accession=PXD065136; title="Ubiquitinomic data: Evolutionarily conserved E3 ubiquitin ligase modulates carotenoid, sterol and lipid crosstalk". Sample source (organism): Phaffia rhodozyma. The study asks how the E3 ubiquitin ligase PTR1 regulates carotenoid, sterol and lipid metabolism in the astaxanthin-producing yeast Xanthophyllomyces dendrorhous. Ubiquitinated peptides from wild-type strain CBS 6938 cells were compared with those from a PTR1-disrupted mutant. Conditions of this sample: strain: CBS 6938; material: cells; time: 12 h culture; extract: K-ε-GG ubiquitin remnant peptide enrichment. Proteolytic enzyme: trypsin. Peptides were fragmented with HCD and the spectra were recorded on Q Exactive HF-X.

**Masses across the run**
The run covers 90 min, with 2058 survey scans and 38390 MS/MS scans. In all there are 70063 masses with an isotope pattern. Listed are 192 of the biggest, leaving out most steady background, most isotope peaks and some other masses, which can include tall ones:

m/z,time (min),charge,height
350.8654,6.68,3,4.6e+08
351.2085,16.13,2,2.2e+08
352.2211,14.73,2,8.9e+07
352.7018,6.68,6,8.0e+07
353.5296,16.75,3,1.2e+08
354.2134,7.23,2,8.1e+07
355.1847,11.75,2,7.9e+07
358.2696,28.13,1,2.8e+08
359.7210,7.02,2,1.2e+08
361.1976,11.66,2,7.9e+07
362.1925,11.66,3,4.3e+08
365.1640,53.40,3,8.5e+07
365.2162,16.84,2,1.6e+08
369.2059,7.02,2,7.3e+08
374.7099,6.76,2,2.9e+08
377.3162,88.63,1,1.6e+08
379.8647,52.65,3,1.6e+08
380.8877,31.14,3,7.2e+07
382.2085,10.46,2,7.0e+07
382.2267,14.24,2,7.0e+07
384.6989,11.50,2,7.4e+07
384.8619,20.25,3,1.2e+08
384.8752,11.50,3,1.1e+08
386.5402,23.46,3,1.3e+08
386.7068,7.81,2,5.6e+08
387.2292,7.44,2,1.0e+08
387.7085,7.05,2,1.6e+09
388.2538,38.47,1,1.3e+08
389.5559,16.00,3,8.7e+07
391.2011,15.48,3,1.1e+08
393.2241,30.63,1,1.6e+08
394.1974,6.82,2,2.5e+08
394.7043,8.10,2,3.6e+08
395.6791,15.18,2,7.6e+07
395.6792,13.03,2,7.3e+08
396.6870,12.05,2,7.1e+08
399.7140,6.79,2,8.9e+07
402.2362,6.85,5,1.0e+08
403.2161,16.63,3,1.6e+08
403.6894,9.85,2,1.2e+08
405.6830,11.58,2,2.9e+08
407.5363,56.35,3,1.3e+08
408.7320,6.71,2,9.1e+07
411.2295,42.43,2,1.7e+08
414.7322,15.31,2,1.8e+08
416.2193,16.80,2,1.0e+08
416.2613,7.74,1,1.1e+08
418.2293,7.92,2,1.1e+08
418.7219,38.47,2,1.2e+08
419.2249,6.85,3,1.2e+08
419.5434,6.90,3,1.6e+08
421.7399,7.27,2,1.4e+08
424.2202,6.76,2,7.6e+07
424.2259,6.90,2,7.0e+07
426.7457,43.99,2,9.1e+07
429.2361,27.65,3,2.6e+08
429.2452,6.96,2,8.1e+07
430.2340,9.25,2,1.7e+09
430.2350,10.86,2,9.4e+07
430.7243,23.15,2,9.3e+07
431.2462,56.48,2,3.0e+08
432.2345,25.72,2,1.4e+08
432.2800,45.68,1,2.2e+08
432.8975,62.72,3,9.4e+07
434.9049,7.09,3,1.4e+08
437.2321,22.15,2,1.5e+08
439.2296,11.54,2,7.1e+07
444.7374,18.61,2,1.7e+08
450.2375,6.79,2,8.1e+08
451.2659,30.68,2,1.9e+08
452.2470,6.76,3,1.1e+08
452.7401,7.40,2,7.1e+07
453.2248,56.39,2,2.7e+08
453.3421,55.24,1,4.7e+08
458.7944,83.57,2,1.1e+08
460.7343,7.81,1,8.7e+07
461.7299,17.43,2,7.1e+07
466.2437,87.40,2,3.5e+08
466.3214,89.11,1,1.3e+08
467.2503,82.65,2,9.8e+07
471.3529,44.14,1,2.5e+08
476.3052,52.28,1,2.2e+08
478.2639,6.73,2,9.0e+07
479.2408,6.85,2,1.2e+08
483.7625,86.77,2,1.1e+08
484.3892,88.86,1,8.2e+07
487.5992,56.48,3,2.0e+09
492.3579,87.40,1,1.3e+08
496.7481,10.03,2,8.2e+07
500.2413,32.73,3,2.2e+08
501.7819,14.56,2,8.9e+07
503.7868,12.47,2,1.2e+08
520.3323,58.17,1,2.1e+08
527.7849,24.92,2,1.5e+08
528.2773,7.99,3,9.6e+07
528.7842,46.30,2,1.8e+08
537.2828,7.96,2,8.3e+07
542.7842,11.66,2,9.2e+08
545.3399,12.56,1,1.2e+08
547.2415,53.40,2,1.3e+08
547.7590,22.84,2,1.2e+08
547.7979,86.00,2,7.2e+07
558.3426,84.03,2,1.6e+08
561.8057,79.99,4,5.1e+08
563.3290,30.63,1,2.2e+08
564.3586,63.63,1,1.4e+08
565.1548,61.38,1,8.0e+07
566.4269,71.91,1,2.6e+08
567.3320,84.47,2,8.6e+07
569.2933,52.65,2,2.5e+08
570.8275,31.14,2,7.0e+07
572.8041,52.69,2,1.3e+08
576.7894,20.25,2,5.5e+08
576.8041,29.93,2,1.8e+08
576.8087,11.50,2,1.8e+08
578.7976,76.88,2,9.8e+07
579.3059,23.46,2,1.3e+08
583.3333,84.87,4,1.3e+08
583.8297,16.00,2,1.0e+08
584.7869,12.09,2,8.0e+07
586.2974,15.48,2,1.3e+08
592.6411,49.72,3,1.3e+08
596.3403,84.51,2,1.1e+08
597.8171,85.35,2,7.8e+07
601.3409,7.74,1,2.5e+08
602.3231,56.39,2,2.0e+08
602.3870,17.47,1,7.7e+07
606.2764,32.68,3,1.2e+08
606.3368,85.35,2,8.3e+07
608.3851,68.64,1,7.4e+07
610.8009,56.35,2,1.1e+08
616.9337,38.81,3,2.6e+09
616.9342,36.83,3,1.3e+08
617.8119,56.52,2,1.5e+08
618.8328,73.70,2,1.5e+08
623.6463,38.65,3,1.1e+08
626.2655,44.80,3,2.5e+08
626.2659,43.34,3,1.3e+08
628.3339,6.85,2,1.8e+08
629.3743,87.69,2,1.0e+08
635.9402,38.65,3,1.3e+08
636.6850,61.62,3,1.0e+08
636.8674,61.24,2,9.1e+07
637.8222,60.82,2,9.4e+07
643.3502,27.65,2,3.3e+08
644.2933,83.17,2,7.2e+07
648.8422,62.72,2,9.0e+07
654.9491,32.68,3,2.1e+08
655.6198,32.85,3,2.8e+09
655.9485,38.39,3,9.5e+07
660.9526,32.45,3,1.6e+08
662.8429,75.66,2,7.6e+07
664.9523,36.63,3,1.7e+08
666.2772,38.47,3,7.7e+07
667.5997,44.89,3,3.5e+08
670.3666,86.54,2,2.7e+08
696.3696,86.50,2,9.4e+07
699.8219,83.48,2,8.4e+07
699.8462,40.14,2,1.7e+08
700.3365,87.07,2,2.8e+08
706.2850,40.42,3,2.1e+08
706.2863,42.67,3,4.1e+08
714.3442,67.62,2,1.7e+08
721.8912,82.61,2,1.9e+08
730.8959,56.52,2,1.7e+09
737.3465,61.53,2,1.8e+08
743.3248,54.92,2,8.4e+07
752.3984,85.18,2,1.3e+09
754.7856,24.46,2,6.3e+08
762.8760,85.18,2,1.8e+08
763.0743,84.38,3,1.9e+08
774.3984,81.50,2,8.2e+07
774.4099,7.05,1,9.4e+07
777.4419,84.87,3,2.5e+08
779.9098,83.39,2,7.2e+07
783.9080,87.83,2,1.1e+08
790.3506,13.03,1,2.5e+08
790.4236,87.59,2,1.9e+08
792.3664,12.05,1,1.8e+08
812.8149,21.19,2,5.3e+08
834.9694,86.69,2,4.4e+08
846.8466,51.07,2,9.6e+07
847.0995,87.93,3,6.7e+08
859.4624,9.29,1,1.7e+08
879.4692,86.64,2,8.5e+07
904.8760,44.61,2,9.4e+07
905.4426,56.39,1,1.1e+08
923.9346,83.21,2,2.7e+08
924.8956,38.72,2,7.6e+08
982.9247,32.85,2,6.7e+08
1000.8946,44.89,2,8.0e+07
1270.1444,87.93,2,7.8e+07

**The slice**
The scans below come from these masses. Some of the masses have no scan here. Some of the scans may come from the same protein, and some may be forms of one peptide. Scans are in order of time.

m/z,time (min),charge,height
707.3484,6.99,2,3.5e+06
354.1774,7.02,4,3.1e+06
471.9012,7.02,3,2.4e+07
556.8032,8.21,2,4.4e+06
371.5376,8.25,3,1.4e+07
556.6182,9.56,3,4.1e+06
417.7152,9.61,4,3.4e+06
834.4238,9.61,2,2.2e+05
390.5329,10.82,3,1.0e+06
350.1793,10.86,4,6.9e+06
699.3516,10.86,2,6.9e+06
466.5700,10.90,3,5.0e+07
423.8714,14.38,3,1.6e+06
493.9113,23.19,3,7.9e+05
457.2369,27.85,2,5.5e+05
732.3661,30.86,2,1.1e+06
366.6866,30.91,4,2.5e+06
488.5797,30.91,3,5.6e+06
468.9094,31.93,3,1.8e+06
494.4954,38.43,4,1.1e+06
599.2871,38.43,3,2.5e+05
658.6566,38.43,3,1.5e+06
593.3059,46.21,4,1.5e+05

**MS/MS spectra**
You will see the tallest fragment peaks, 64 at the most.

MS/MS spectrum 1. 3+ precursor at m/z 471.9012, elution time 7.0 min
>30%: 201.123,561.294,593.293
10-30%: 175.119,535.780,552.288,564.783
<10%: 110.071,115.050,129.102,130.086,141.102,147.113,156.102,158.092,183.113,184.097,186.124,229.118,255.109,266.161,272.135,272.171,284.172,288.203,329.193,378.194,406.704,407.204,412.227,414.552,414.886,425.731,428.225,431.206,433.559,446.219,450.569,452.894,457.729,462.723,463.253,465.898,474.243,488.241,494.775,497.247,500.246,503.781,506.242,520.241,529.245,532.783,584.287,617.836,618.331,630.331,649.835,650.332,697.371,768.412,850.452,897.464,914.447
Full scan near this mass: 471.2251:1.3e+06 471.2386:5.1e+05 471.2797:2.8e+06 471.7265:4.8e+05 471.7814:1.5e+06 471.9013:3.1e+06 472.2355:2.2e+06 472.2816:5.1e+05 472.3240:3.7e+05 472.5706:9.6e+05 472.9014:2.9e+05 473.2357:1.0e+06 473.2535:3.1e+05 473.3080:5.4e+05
Rank 1: DLDRPGSK[+114.0429]M[+15.9949]HK, 99%
Fragment assignments: imm. H 110.071, y1-18 129.102, y1-17 130.086, y1 147.113, a2 201.123, b2 229.118, y2-18 266.161, internal DR 272.135, y2 284.172, y7-64^2+ 425.731, y3 431.206, y10^3+ 433.559, parent-64^3+ 450.569, y7^2+ 457.729, parent-18^3+ 465.898, b4 500.246, y8-64^2+ 503.781, y8^2+ 535.780, y9-64^2+ 561.294, y9-18^2+ 584.287, y9^2+ 593.293, y10-64^2+ 617.836, y10^2+ 649.835, y10^2+ isotope 650.332, y7-64 850.452, y7 914.447

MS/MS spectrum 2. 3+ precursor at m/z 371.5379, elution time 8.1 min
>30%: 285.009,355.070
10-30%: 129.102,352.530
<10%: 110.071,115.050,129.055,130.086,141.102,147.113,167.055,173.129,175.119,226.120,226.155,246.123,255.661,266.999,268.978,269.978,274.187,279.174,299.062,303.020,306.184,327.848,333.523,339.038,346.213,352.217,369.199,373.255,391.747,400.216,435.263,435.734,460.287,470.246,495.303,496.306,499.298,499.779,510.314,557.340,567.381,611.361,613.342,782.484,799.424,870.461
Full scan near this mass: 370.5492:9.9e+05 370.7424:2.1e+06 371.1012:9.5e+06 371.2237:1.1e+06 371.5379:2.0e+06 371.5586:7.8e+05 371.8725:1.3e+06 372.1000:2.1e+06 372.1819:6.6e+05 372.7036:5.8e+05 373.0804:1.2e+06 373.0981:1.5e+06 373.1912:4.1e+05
Rank 1: K[+114.0429]AGMTHVVR, 90%
Fragment assignments: imm. H 110.071, y1 175.119, y4^2+ 255.661, y2 274.187, y5^2+ 306.184, y3 373.255, y7^2+ 400.216, y8^2+ 435.734, y4 510.314, y5 611.361, y7 799.424, y8 870.461

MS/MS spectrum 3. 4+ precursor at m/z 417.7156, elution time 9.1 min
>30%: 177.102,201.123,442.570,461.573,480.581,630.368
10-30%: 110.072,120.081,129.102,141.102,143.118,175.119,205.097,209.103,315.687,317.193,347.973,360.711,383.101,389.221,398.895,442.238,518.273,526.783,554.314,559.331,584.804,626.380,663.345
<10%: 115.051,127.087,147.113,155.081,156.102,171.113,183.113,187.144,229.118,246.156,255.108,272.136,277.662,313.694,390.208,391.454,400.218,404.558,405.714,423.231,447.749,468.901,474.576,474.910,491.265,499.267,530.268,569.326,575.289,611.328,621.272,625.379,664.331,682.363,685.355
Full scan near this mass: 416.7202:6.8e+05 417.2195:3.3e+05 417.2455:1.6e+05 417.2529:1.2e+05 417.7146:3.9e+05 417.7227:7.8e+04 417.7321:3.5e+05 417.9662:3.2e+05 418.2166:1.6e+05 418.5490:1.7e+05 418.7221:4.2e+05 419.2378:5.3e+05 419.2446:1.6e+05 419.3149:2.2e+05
Against scan 1, this peptide measures about 254.15 Da heavier. Recurring here: scan 1's b2. Moved by the same mass, divided by the ion's charge: scan 1's y3 to 685.355 (y4 here), y7^2+ to 584.804 (y8^2+ here), y10^3+ to 518.273 (y11^3+ here).
Rank 1: DLDRPGSK[+114.0429]MHK[+114.0429]R, 85%; other, 15%
Fragment assignments: imm. H 110.072, y1 175.119, a2 201.123, b2 229.118, y3^2+ 277.662, y8^3+ 390.208, y9^3+ 442.238, y9^3+ isotope 442.570, y10^3+ 480.581, y11^3+ 518.273, y3 554.314, y8^2+ 584.804, y4 685.355

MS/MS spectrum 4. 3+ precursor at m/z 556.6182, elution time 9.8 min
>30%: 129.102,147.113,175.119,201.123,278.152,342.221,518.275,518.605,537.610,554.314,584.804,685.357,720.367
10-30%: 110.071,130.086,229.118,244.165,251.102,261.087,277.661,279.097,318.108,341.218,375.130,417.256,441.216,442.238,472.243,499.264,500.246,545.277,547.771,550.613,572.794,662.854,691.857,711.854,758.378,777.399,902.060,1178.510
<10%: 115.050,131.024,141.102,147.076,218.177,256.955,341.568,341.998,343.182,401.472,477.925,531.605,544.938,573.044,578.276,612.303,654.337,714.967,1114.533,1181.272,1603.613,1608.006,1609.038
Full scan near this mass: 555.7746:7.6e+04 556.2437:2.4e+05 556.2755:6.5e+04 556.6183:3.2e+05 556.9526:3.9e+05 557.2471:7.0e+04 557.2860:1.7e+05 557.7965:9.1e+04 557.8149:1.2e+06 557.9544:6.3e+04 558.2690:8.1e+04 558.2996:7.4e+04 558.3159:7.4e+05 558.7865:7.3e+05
The same neutral mass as scan 3, in a different charge state. The peaks in common include scan 3's b2, y1, y3, y3^2+, y4, y8^2+, y9^3+ and y11^3+.
Rank 1: DLDRPGSK[+114.0429]MHK[+114.0429]R, 90%
Fragment assignments: imm. H 110.071, y1 175.119, a2 201.123, b2 229.118, y3^2+ 277.661, y4^2+ 343.182, y2 417.256, y9^3+ 442.238, b4 500.246, y11^3+ 518.275, parent-18^3+ 550.613, y3 554.314, y8^2+ 584.804, y9-17^2+ 654.337, y9^2+ 662.854, y4 685.357, y10-17^2+ 711.854, y10^2+ 720.367, b9 1114.533

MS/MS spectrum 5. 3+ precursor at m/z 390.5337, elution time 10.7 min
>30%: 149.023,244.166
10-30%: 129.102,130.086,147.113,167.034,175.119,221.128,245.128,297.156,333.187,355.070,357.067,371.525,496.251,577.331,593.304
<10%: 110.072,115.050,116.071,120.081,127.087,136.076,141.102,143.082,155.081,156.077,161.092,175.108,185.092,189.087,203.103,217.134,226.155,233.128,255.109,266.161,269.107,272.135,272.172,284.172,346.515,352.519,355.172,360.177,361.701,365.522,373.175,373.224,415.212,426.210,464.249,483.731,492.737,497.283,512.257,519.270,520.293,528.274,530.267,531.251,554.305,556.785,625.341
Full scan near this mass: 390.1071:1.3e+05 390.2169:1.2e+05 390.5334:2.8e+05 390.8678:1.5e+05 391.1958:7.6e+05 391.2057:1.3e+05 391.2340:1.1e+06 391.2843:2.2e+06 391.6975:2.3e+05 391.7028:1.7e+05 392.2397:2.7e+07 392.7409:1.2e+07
Rank 1: DRPGSK[+114.0429]MHK, 80%; other, 20%
Fragment assignments: imm. H 110.072, y1-18 129.102, y1-17 130.086, y1 147.113, b2-17 255.109, y2-18 266.161, b2 272.135, y2 284.172, y3 415.212, b4 426.210, y8-17^2+ 519.270

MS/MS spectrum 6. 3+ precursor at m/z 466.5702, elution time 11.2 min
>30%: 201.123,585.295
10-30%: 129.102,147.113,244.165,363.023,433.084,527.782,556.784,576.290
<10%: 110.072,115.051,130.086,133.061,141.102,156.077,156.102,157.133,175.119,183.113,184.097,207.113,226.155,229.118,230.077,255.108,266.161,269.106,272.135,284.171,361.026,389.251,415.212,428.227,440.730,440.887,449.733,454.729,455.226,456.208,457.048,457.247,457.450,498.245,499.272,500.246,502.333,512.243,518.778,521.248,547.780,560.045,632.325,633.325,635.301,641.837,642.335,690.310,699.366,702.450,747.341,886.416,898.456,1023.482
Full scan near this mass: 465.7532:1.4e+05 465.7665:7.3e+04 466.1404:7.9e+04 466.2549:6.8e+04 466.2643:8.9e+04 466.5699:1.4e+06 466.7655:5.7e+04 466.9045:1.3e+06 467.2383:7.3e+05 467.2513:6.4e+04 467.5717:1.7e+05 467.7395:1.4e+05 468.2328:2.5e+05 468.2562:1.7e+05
Relative to scan 1, this peptide measures about 15.99 Da lighter. Shared peaks include scan 1's b2, b4, y1 and y2. Moved by the same mass, divided by the ion's charge: scan 1's y3 to 415.212, y7 to 898.456, y7^2+ to 449.733, y8^2+ to 527.782, y9^2+ to 585.295.
Rank 1: DLDRPGSK[+114.0429]MHK, 99%
Fragment assignments: imm. H 110.072, y1-18 129.102, y1-17 130.086, y1 147.113, a2 201.123, b2 229.118, y2-18 266.161, internal MH 269.106, internal DR 272.135, y2 284.171, y3 415.212, y10^3+ 428.227, y7-18^2+ 440.730, y7^2+ 449.733, b4 500.246, y8-18^2+ 518.778, y8^2+ 527.782, y9-18^2+ 576.290, y9^2+ 585.295, y10-17^2+ 633.325, y10^2+ 641.837, y10^2+ isotope 642.335, y7 898.456

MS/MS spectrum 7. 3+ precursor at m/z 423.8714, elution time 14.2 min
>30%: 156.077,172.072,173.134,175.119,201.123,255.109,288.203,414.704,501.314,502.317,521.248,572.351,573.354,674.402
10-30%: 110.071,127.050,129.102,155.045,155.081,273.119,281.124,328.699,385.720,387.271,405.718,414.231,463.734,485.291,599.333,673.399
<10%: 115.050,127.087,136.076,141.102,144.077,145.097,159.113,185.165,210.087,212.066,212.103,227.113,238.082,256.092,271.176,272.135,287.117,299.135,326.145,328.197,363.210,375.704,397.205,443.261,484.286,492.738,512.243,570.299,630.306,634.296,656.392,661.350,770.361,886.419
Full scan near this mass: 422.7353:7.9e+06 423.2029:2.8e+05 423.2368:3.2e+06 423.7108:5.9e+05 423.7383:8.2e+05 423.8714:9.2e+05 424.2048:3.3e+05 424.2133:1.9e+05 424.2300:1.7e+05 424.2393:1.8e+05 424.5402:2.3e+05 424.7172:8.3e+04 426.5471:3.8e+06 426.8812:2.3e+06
Relative to scan 6, this peptide measures about 128.10 Da lighter. Shifted by that mass, divided by the ion's charge: that scan's y2 to 156.077 (y1 here), y3 to 287.117 (y2 here), y7 to 770.361 (y6 here), y8^2+ to 463.734 (y7^2+ here), y9^2+ to 521.248 (y8^2+ here).
Rank 1: DLDRPGSK[+114.0429]MH, 75%; other, 25%
Fragment assignments: imm. H 110.071, y1 156.077, a2 201.123, y2 287.117, y7^2+ 463.734, y8-18^2+ 512.243, y8^2+ 521.248, y6 770.361

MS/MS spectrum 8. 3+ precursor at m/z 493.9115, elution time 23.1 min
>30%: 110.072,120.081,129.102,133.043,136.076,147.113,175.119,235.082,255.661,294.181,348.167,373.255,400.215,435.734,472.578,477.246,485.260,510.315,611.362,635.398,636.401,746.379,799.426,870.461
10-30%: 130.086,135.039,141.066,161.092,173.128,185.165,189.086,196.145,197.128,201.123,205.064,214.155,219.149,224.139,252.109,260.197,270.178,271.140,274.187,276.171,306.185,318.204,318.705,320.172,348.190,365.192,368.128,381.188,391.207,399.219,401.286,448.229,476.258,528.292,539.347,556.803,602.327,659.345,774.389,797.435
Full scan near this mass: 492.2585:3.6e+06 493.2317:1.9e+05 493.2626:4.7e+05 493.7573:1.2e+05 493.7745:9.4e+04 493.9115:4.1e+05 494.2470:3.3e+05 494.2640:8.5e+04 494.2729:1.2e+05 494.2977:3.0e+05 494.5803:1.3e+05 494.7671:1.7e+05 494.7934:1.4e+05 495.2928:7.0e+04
Against scan 2, the neutral mass is about 367.12 Da heavier. Shared peaks include scan 2's y4, y4^2+, y5, y5^2+, y7, y7^2+, y8 and y8^2+.
Rank 1: M[+15.9949]GYK[+114.0429]AGMTHVVR, 99%
Fragment assignments: imm. H 110.072, imm. Y 136.076, b2-64 141.066, y1 175.119, b2 205.064, y4^2+ 255.661, y2 274.187, y5^2+ 306.185, b3 368.128, y3 373.255, y7-18^2+ 391.207, y7^2+ 400.215, y8^2+ 435.734, parent-64^3+ 472.578, internal YK[+114.0429]A 477.246, y4 510.315, y9^2+ 556.803, y5 611.362, y7 799.426, y8 870.461

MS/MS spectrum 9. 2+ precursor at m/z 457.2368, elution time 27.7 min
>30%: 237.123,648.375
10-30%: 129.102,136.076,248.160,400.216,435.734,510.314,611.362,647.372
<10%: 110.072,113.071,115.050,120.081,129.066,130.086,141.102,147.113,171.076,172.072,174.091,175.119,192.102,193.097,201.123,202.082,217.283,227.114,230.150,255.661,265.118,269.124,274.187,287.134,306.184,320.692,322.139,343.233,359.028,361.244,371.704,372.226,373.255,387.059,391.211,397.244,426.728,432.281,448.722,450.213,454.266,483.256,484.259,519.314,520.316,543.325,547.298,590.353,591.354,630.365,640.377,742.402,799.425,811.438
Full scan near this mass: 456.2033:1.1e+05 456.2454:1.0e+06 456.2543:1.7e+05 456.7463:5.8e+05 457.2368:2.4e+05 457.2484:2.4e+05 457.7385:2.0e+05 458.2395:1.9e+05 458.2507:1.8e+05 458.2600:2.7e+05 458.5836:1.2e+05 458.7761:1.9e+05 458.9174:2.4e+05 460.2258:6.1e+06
Compared with scan 2, the neutral mass is about 199.13 Da lighter. Recurring here: scan 2's y2, y3, y4, y4^2+, y5, y5^2+, y7 and y7^2+.
Rank 1: [+43.0058]-AGMTHVVR, 85%; other, 15%
Fragment assignments: imm. H 110.072, b1 115.050, b2 172.072, y1 175.119, y4^2+ 255.661, y2 274.187, y5^2+ 306.184, y6^2+ 371.704, y3 373.255, y7-18^2+ 391.211, y7^2+ 400.216, parent-17^2+ 448.722, y4 510.314, y5 611.362, y6 742.402, y7 799.425

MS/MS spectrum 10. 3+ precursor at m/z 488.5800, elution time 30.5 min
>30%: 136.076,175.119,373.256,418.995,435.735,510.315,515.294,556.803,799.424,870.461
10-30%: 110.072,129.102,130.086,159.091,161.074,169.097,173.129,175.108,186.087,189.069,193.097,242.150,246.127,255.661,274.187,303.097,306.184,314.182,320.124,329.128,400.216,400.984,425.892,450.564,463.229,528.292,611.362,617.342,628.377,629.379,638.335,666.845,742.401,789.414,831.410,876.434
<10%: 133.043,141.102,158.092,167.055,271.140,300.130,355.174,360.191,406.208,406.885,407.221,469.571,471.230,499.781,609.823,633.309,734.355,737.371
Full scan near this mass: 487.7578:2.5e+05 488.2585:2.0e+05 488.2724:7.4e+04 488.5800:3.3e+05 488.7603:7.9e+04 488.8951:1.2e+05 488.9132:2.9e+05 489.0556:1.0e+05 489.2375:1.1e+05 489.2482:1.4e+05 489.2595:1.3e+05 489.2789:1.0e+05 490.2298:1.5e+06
Relative to scan 8, this peptide measures about 15.99 Da lighter. Recurring here: that scan's y4^2+, y5, y5^2+, y7, y7^2+, y8, y8^2+ and y9^2+. Moved by the same mass: that scan's b2 to 189.069.
Rank 1: MGYK[+114.0429]AGMTHVVR, 99%
Fragment assignments: imm. H 110.072, imm. Y 136.076, y1-17 158.092, a2 161.074, y1 175.119, b2 189.069, y4^2+ 255.661, y2 274.187, y5^2+ 306.184, internal K[+114.0429]A 314.182, y3 373.256, y7^2+ 400.216, internal YK[+114.0429] 406.208, y10^3+ 425.892, y8^2+ 435.735, internal GYK[+114.0429] 463.229, y4 510.315, y9^2+ 556.803, y5 611.362, y10^2+ 638.335, y11^2+ 666.845, y6 742.401, y7 799.424, y8 870.461

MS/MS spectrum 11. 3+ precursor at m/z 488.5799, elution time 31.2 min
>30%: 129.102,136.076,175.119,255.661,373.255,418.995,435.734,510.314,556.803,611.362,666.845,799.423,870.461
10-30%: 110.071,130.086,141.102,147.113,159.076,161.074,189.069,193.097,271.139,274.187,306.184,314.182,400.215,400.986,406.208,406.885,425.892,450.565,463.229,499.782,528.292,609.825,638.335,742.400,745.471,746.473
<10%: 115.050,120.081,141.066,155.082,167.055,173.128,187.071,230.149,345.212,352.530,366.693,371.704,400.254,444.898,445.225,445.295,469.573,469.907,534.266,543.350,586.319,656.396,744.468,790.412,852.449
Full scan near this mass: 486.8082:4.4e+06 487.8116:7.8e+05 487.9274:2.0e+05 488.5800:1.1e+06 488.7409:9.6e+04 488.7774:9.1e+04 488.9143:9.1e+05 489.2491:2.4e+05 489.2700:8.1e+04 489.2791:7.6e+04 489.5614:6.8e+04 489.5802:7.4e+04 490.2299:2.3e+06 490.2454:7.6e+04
The same precursor as scan 10. The peaks in common include scan 10's y7, y7^2+, y8, y8^2+, y9^2+, y10^2+, y10^3+ and y11^2+.
Rank 1: MGYK[+114.0429]AGMTHVVR, 99%
Fragment assignments: imm. H 110.071, imm. Y 136.076, a2 161.074, y1 175.119, b2 189.069, y4^2+ 255.661, y2 274.187, y5^2+ 306.184, internal K[+114.0429]A 314.182, y6^2+ 371.704, y3 373.255, y7^2+ 400.215, internal YK[+114.0429] 406.208, y10^3+ 425.892, y8^2+ 435.734, y11^3+ 444.898, internal GYK[+114.0429] 463.229, y4 510.314, internal GYK[+114.0429]A 534.266, y9^2+ 556.803, y5 611.362, y10^2+ 638.335, y11^2+ 666.845, y6 742.400, y7 799.423, y8-18 852.449, y8 870.461

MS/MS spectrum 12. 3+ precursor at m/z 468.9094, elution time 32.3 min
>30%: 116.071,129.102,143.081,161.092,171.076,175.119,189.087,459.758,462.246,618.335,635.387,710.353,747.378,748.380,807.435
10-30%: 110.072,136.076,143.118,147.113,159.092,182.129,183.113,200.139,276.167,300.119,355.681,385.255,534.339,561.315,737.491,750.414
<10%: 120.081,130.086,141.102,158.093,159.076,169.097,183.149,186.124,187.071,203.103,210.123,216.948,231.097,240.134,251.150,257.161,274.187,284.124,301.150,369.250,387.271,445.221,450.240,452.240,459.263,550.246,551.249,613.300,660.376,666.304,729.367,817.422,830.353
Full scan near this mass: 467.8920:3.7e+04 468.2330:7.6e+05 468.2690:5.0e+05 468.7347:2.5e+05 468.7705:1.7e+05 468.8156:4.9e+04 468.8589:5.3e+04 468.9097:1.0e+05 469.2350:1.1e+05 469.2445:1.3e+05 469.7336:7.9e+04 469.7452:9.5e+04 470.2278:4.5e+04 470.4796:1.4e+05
Rank 1: KPVHLTAC[+57.0215]MGYK, 60%; other, 40%
Fragment assignments: imm. H 110.072, y1-18 129.102, y1-17 130.086, imm. Y 136.076, y1 147.113, y7 830.353
Another precursor seems to contribute: KGDTFLVR, 2+, precursor 468.27. Ions: y1 175.119, b2 186.124, y2 274.187, b3 301.150, y3 387.271, y4 534.339, y5 635.387, y6 750.414, y7 807.435

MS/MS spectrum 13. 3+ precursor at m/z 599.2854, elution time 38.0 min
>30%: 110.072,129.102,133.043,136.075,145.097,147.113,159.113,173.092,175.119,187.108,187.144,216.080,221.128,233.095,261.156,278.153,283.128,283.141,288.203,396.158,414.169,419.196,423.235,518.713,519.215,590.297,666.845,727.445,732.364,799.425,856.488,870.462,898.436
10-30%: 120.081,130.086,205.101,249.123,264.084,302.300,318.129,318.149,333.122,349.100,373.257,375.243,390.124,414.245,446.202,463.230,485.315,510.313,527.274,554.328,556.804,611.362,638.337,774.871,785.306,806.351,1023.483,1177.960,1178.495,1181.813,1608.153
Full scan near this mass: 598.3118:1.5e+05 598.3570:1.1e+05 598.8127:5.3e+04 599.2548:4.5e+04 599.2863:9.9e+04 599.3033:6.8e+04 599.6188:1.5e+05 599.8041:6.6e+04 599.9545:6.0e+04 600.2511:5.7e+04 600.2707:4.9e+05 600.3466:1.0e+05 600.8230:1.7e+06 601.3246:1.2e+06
Relative to scan 10, this peptide measures about 332.12 Da heavier. Shared peaks include scan 10's y3, y4, y5, y7, y8, y9^2+, y10^2+ and y11^2+.
Rank 1: TAC[+57.0215]MGYK[+114.0429]AGMTHVVR, 99%
Fragment assignments: imm. H 110.072, imm. C(cam) 133.043, imm. Y 136.075, a2 145.097, b2 173.092, y1 175.119, b3 333.122, internal C[+57.0215]MG 349.100, y3 373.257, internal GYK[+114.0429] 463.230, y4 510.313, b9-17^2+ 519.215, y9^2+ 556.804, y5 611.362, y10^2+ 638.337, y11^2+ 666.845, y12^2+ 732.364, y7 799.425, y8 870.462

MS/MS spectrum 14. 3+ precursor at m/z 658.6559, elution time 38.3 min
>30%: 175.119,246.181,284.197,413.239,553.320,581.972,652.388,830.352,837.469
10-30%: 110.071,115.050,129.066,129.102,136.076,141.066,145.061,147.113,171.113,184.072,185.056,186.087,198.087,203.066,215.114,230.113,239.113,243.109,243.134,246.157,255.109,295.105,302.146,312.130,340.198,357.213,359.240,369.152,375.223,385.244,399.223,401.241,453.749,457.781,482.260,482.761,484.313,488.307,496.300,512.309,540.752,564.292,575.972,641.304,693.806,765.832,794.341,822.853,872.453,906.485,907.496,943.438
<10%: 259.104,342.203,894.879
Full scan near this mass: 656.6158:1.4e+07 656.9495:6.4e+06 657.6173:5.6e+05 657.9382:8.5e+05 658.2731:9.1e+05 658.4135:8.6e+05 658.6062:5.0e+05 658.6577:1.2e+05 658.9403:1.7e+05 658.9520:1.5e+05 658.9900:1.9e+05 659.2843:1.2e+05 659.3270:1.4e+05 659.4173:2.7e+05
Rank 1: DDPK[+114.0429]KPVHLTAC[+57.0215]MGYK, 80%; DDPKK[+114.0429]PVHLTAC[+57.0215]MGYK, 10%
The site of the modification is ambiguous.
Fragment assignments under the best match: imm. H 110.071, y1-18 129.102, imm. Y 136.076, y1 147.113, a2 203.066, y9^2+ 540.752, b9-17^2+ 564.292, y14^3+ 581.972, y7 830.352, y14^2+ 872.453, y8 943.438

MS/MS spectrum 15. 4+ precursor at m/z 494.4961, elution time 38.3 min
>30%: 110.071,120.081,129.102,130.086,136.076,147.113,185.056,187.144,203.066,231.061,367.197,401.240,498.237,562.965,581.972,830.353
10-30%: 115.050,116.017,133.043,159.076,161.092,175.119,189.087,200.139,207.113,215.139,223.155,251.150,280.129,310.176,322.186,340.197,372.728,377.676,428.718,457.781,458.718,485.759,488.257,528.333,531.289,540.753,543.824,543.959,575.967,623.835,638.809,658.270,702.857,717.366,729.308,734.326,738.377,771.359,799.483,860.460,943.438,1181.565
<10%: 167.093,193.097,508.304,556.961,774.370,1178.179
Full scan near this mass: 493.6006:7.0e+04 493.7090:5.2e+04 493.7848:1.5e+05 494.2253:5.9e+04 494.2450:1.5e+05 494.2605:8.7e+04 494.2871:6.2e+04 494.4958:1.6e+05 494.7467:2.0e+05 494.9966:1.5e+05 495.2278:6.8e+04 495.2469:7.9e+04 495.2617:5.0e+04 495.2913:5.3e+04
Rank 1: DDPK[+114.0429]KPVHLTAC[+57.0215]MGYK isolated at M+1, 85%; DDPKK[+114.0429]PVHLTAC[+57.0215]MGYK isolated at M+1, 15%
The site of the modification is ambiguous.
Fragment assignments under the best match: imm. H 110.071, y1-18 129.102, y1-17 130.086, imm. C(cam) 133.043, imm. Y 136.076, y1 147.113, internal LT-28 187.144, a2 203.066, internal LT 215.139, internal HL-28 223.155, b2 231.061, internal HL 251.150, y2 310.176, internal PK[+114.0429] 340.197, y3 367.197, y4 498.237, y9^2+ 540.753, y14^3+ 581.972, y11^2+ 638.809, y5 658.270, y12^2+ 702.857, y6 729.308, y7 830.353, y8 943.438

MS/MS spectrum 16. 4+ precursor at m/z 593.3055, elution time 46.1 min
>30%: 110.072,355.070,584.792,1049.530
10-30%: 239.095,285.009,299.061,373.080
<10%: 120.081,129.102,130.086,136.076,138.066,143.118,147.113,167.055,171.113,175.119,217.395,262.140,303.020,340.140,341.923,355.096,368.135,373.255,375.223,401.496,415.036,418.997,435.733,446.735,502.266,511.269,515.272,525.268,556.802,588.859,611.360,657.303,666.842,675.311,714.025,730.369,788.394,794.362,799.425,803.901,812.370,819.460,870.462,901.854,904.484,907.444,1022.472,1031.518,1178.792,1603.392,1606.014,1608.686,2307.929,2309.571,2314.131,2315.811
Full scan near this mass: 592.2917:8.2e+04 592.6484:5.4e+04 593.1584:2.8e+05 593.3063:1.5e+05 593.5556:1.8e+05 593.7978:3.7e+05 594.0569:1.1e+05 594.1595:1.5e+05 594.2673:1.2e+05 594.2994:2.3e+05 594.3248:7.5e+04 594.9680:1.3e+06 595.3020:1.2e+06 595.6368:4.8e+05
Relative to scan 13, the neutral mass is about 574.36 Da heavier. The peaks in common include that scan's y1, y3, y5, y7, y8, y9^2+ and y11^2+.
Rank 1: KPVHLTAC[+57.0215]MGYK[+114.0429]AGMTHVVR, 90%
Fragment assignments: imm. H 110.072, imm. Y 136.076, y1 175.119, y3 373.255, y8^2+ 435.733, y9^2+ 556.802, y5 611.360, y11^2+ 666.842, y7 799.425, y13^2+ 812.370, y8 870.462

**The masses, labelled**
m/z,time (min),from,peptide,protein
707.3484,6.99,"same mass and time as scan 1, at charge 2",DLDRPGSK[+114.0429]M[+15.9949]HK,60s ribosomal protein l3 (A0A0F7SSD0)
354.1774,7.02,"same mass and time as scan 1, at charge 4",DLDRPGSK[+114.0429]M[+15.9949]HK,60s ribosomal protein l3 (A0A0F7SSD0)
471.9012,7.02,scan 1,DLDRPGSK[+114.0429]M[+15.9949]HK,60s ribosomal protein l3 (A0A0F7SSD0)
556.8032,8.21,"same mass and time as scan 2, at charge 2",K[+114.0429]AGMTHVVR,60s ribosomal protein l3 (A0A0F7SSD0)
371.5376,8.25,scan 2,K[+114.0429]AGMTHVVR,60s ribosomal protein l3 (A0A0F7SSD0)
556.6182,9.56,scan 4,DLDRPGSK[+114.0429]MHK[+114.0429]R,60s ribosomal protein l3 (A0A0F7SSD0)
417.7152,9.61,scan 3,DLDRPGSK[+114.0429]MHK[+114.0429]R,60s ribosomal protein l3 (A0A0F7SSD0)
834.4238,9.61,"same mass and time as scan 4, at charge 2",DLDRPGSK[+114.0429]MHK[+114.0429]R,60s ribosomal protein l3 (A0A0F7SSD0)
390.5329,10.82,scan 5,DRPGSK[+114.0429]MHK (uncertain),"60s ribosomal protein l3 (A0A0F7SSD0), if the peptide is right"
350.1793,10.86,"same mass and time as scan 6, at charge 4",DLDRPGSK[+114.0429]MHK,60s ribosomal protein l3 (A0A0F7SSD0)
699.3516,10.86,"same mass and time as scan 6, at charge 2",DLDRPGSK[+114.0429]MHK,60s ribosomal protein l3 (A0A0F7SSD0)
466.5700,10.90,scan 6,DLDRPGSK[+114.0429]MHK,60s ribosomal protein l3 (A0A0F7SSD0)
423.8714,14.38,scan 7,DLDRPGSK[+114.0429]MH (uncertain),"60s ribosomal protein l3 (A0A0F7SSD0), if the peptide is right"
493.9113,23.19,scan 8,M[+15.9949]GYK[+114.0429]AGMTHVVR,60s ribosomal protein l3 (A0A0F7SSD0)
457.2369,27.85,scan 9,[+43.0058]-AGMTHVVR,60s ribosomal protein l3 (A0A0F7SSD0)
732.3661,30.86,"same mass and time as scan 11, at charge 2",MGYK[+114.0429]AGMTHVVR,60s ribosomal protein l3 (A0A0F7SSD0)
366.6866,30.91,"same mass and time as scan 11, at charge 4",MGYK[+114.0429]AGMTHVVR,60s ribosomal protein l3 (A0A0F7SSD0)
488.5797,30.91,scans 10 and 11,MGYK[+114.0429]AGMTHVVR,60s ribosomal protein l3 (A0A0F7SSD0)
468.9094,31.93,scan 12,KPVHLTAC[+57.0215]MGYK (uncertain),"60s ribosomal protein l3 (A0A0F7SSD0), if the peptide is right"
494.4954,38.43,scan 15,DDPK[+114.0429]KPVHLTAC[+57.0215]MGYK isolated at M+1 (site uncertain),60s ribosomal protein l3 (A0A0F7SSD0)
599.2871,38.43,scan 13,TAC[+57.0215]MGYK[+114.0429]AGMTHVVR,60s ribosomal protein l3 (A0A0F7SSD0)
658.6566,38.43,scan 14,DDPK[+114.0429]KPVHLTAC[+57.0215]MGYK (site uncertain),60s ribosomal protein l3 (A0A0F7SSD0)
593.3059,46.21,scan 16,KPVHLTAC[+57.0215]MGYK[+114.0429]AGMTHVVR,60s ribosomal protein l3 (A0A0F7SSD0)

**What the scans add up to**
- Scans 1, 2, 3, 4, 6, 8, 9, 10, 11, 13, 14, 15 and 16: 8 peptides of 60s ribosomal protein l3 (A0A0F7SSD0, Phaffia rhodozyma). These scans cover residues 35-70 of its 388 residues. Scans 5, 7 and 12 may belong here too.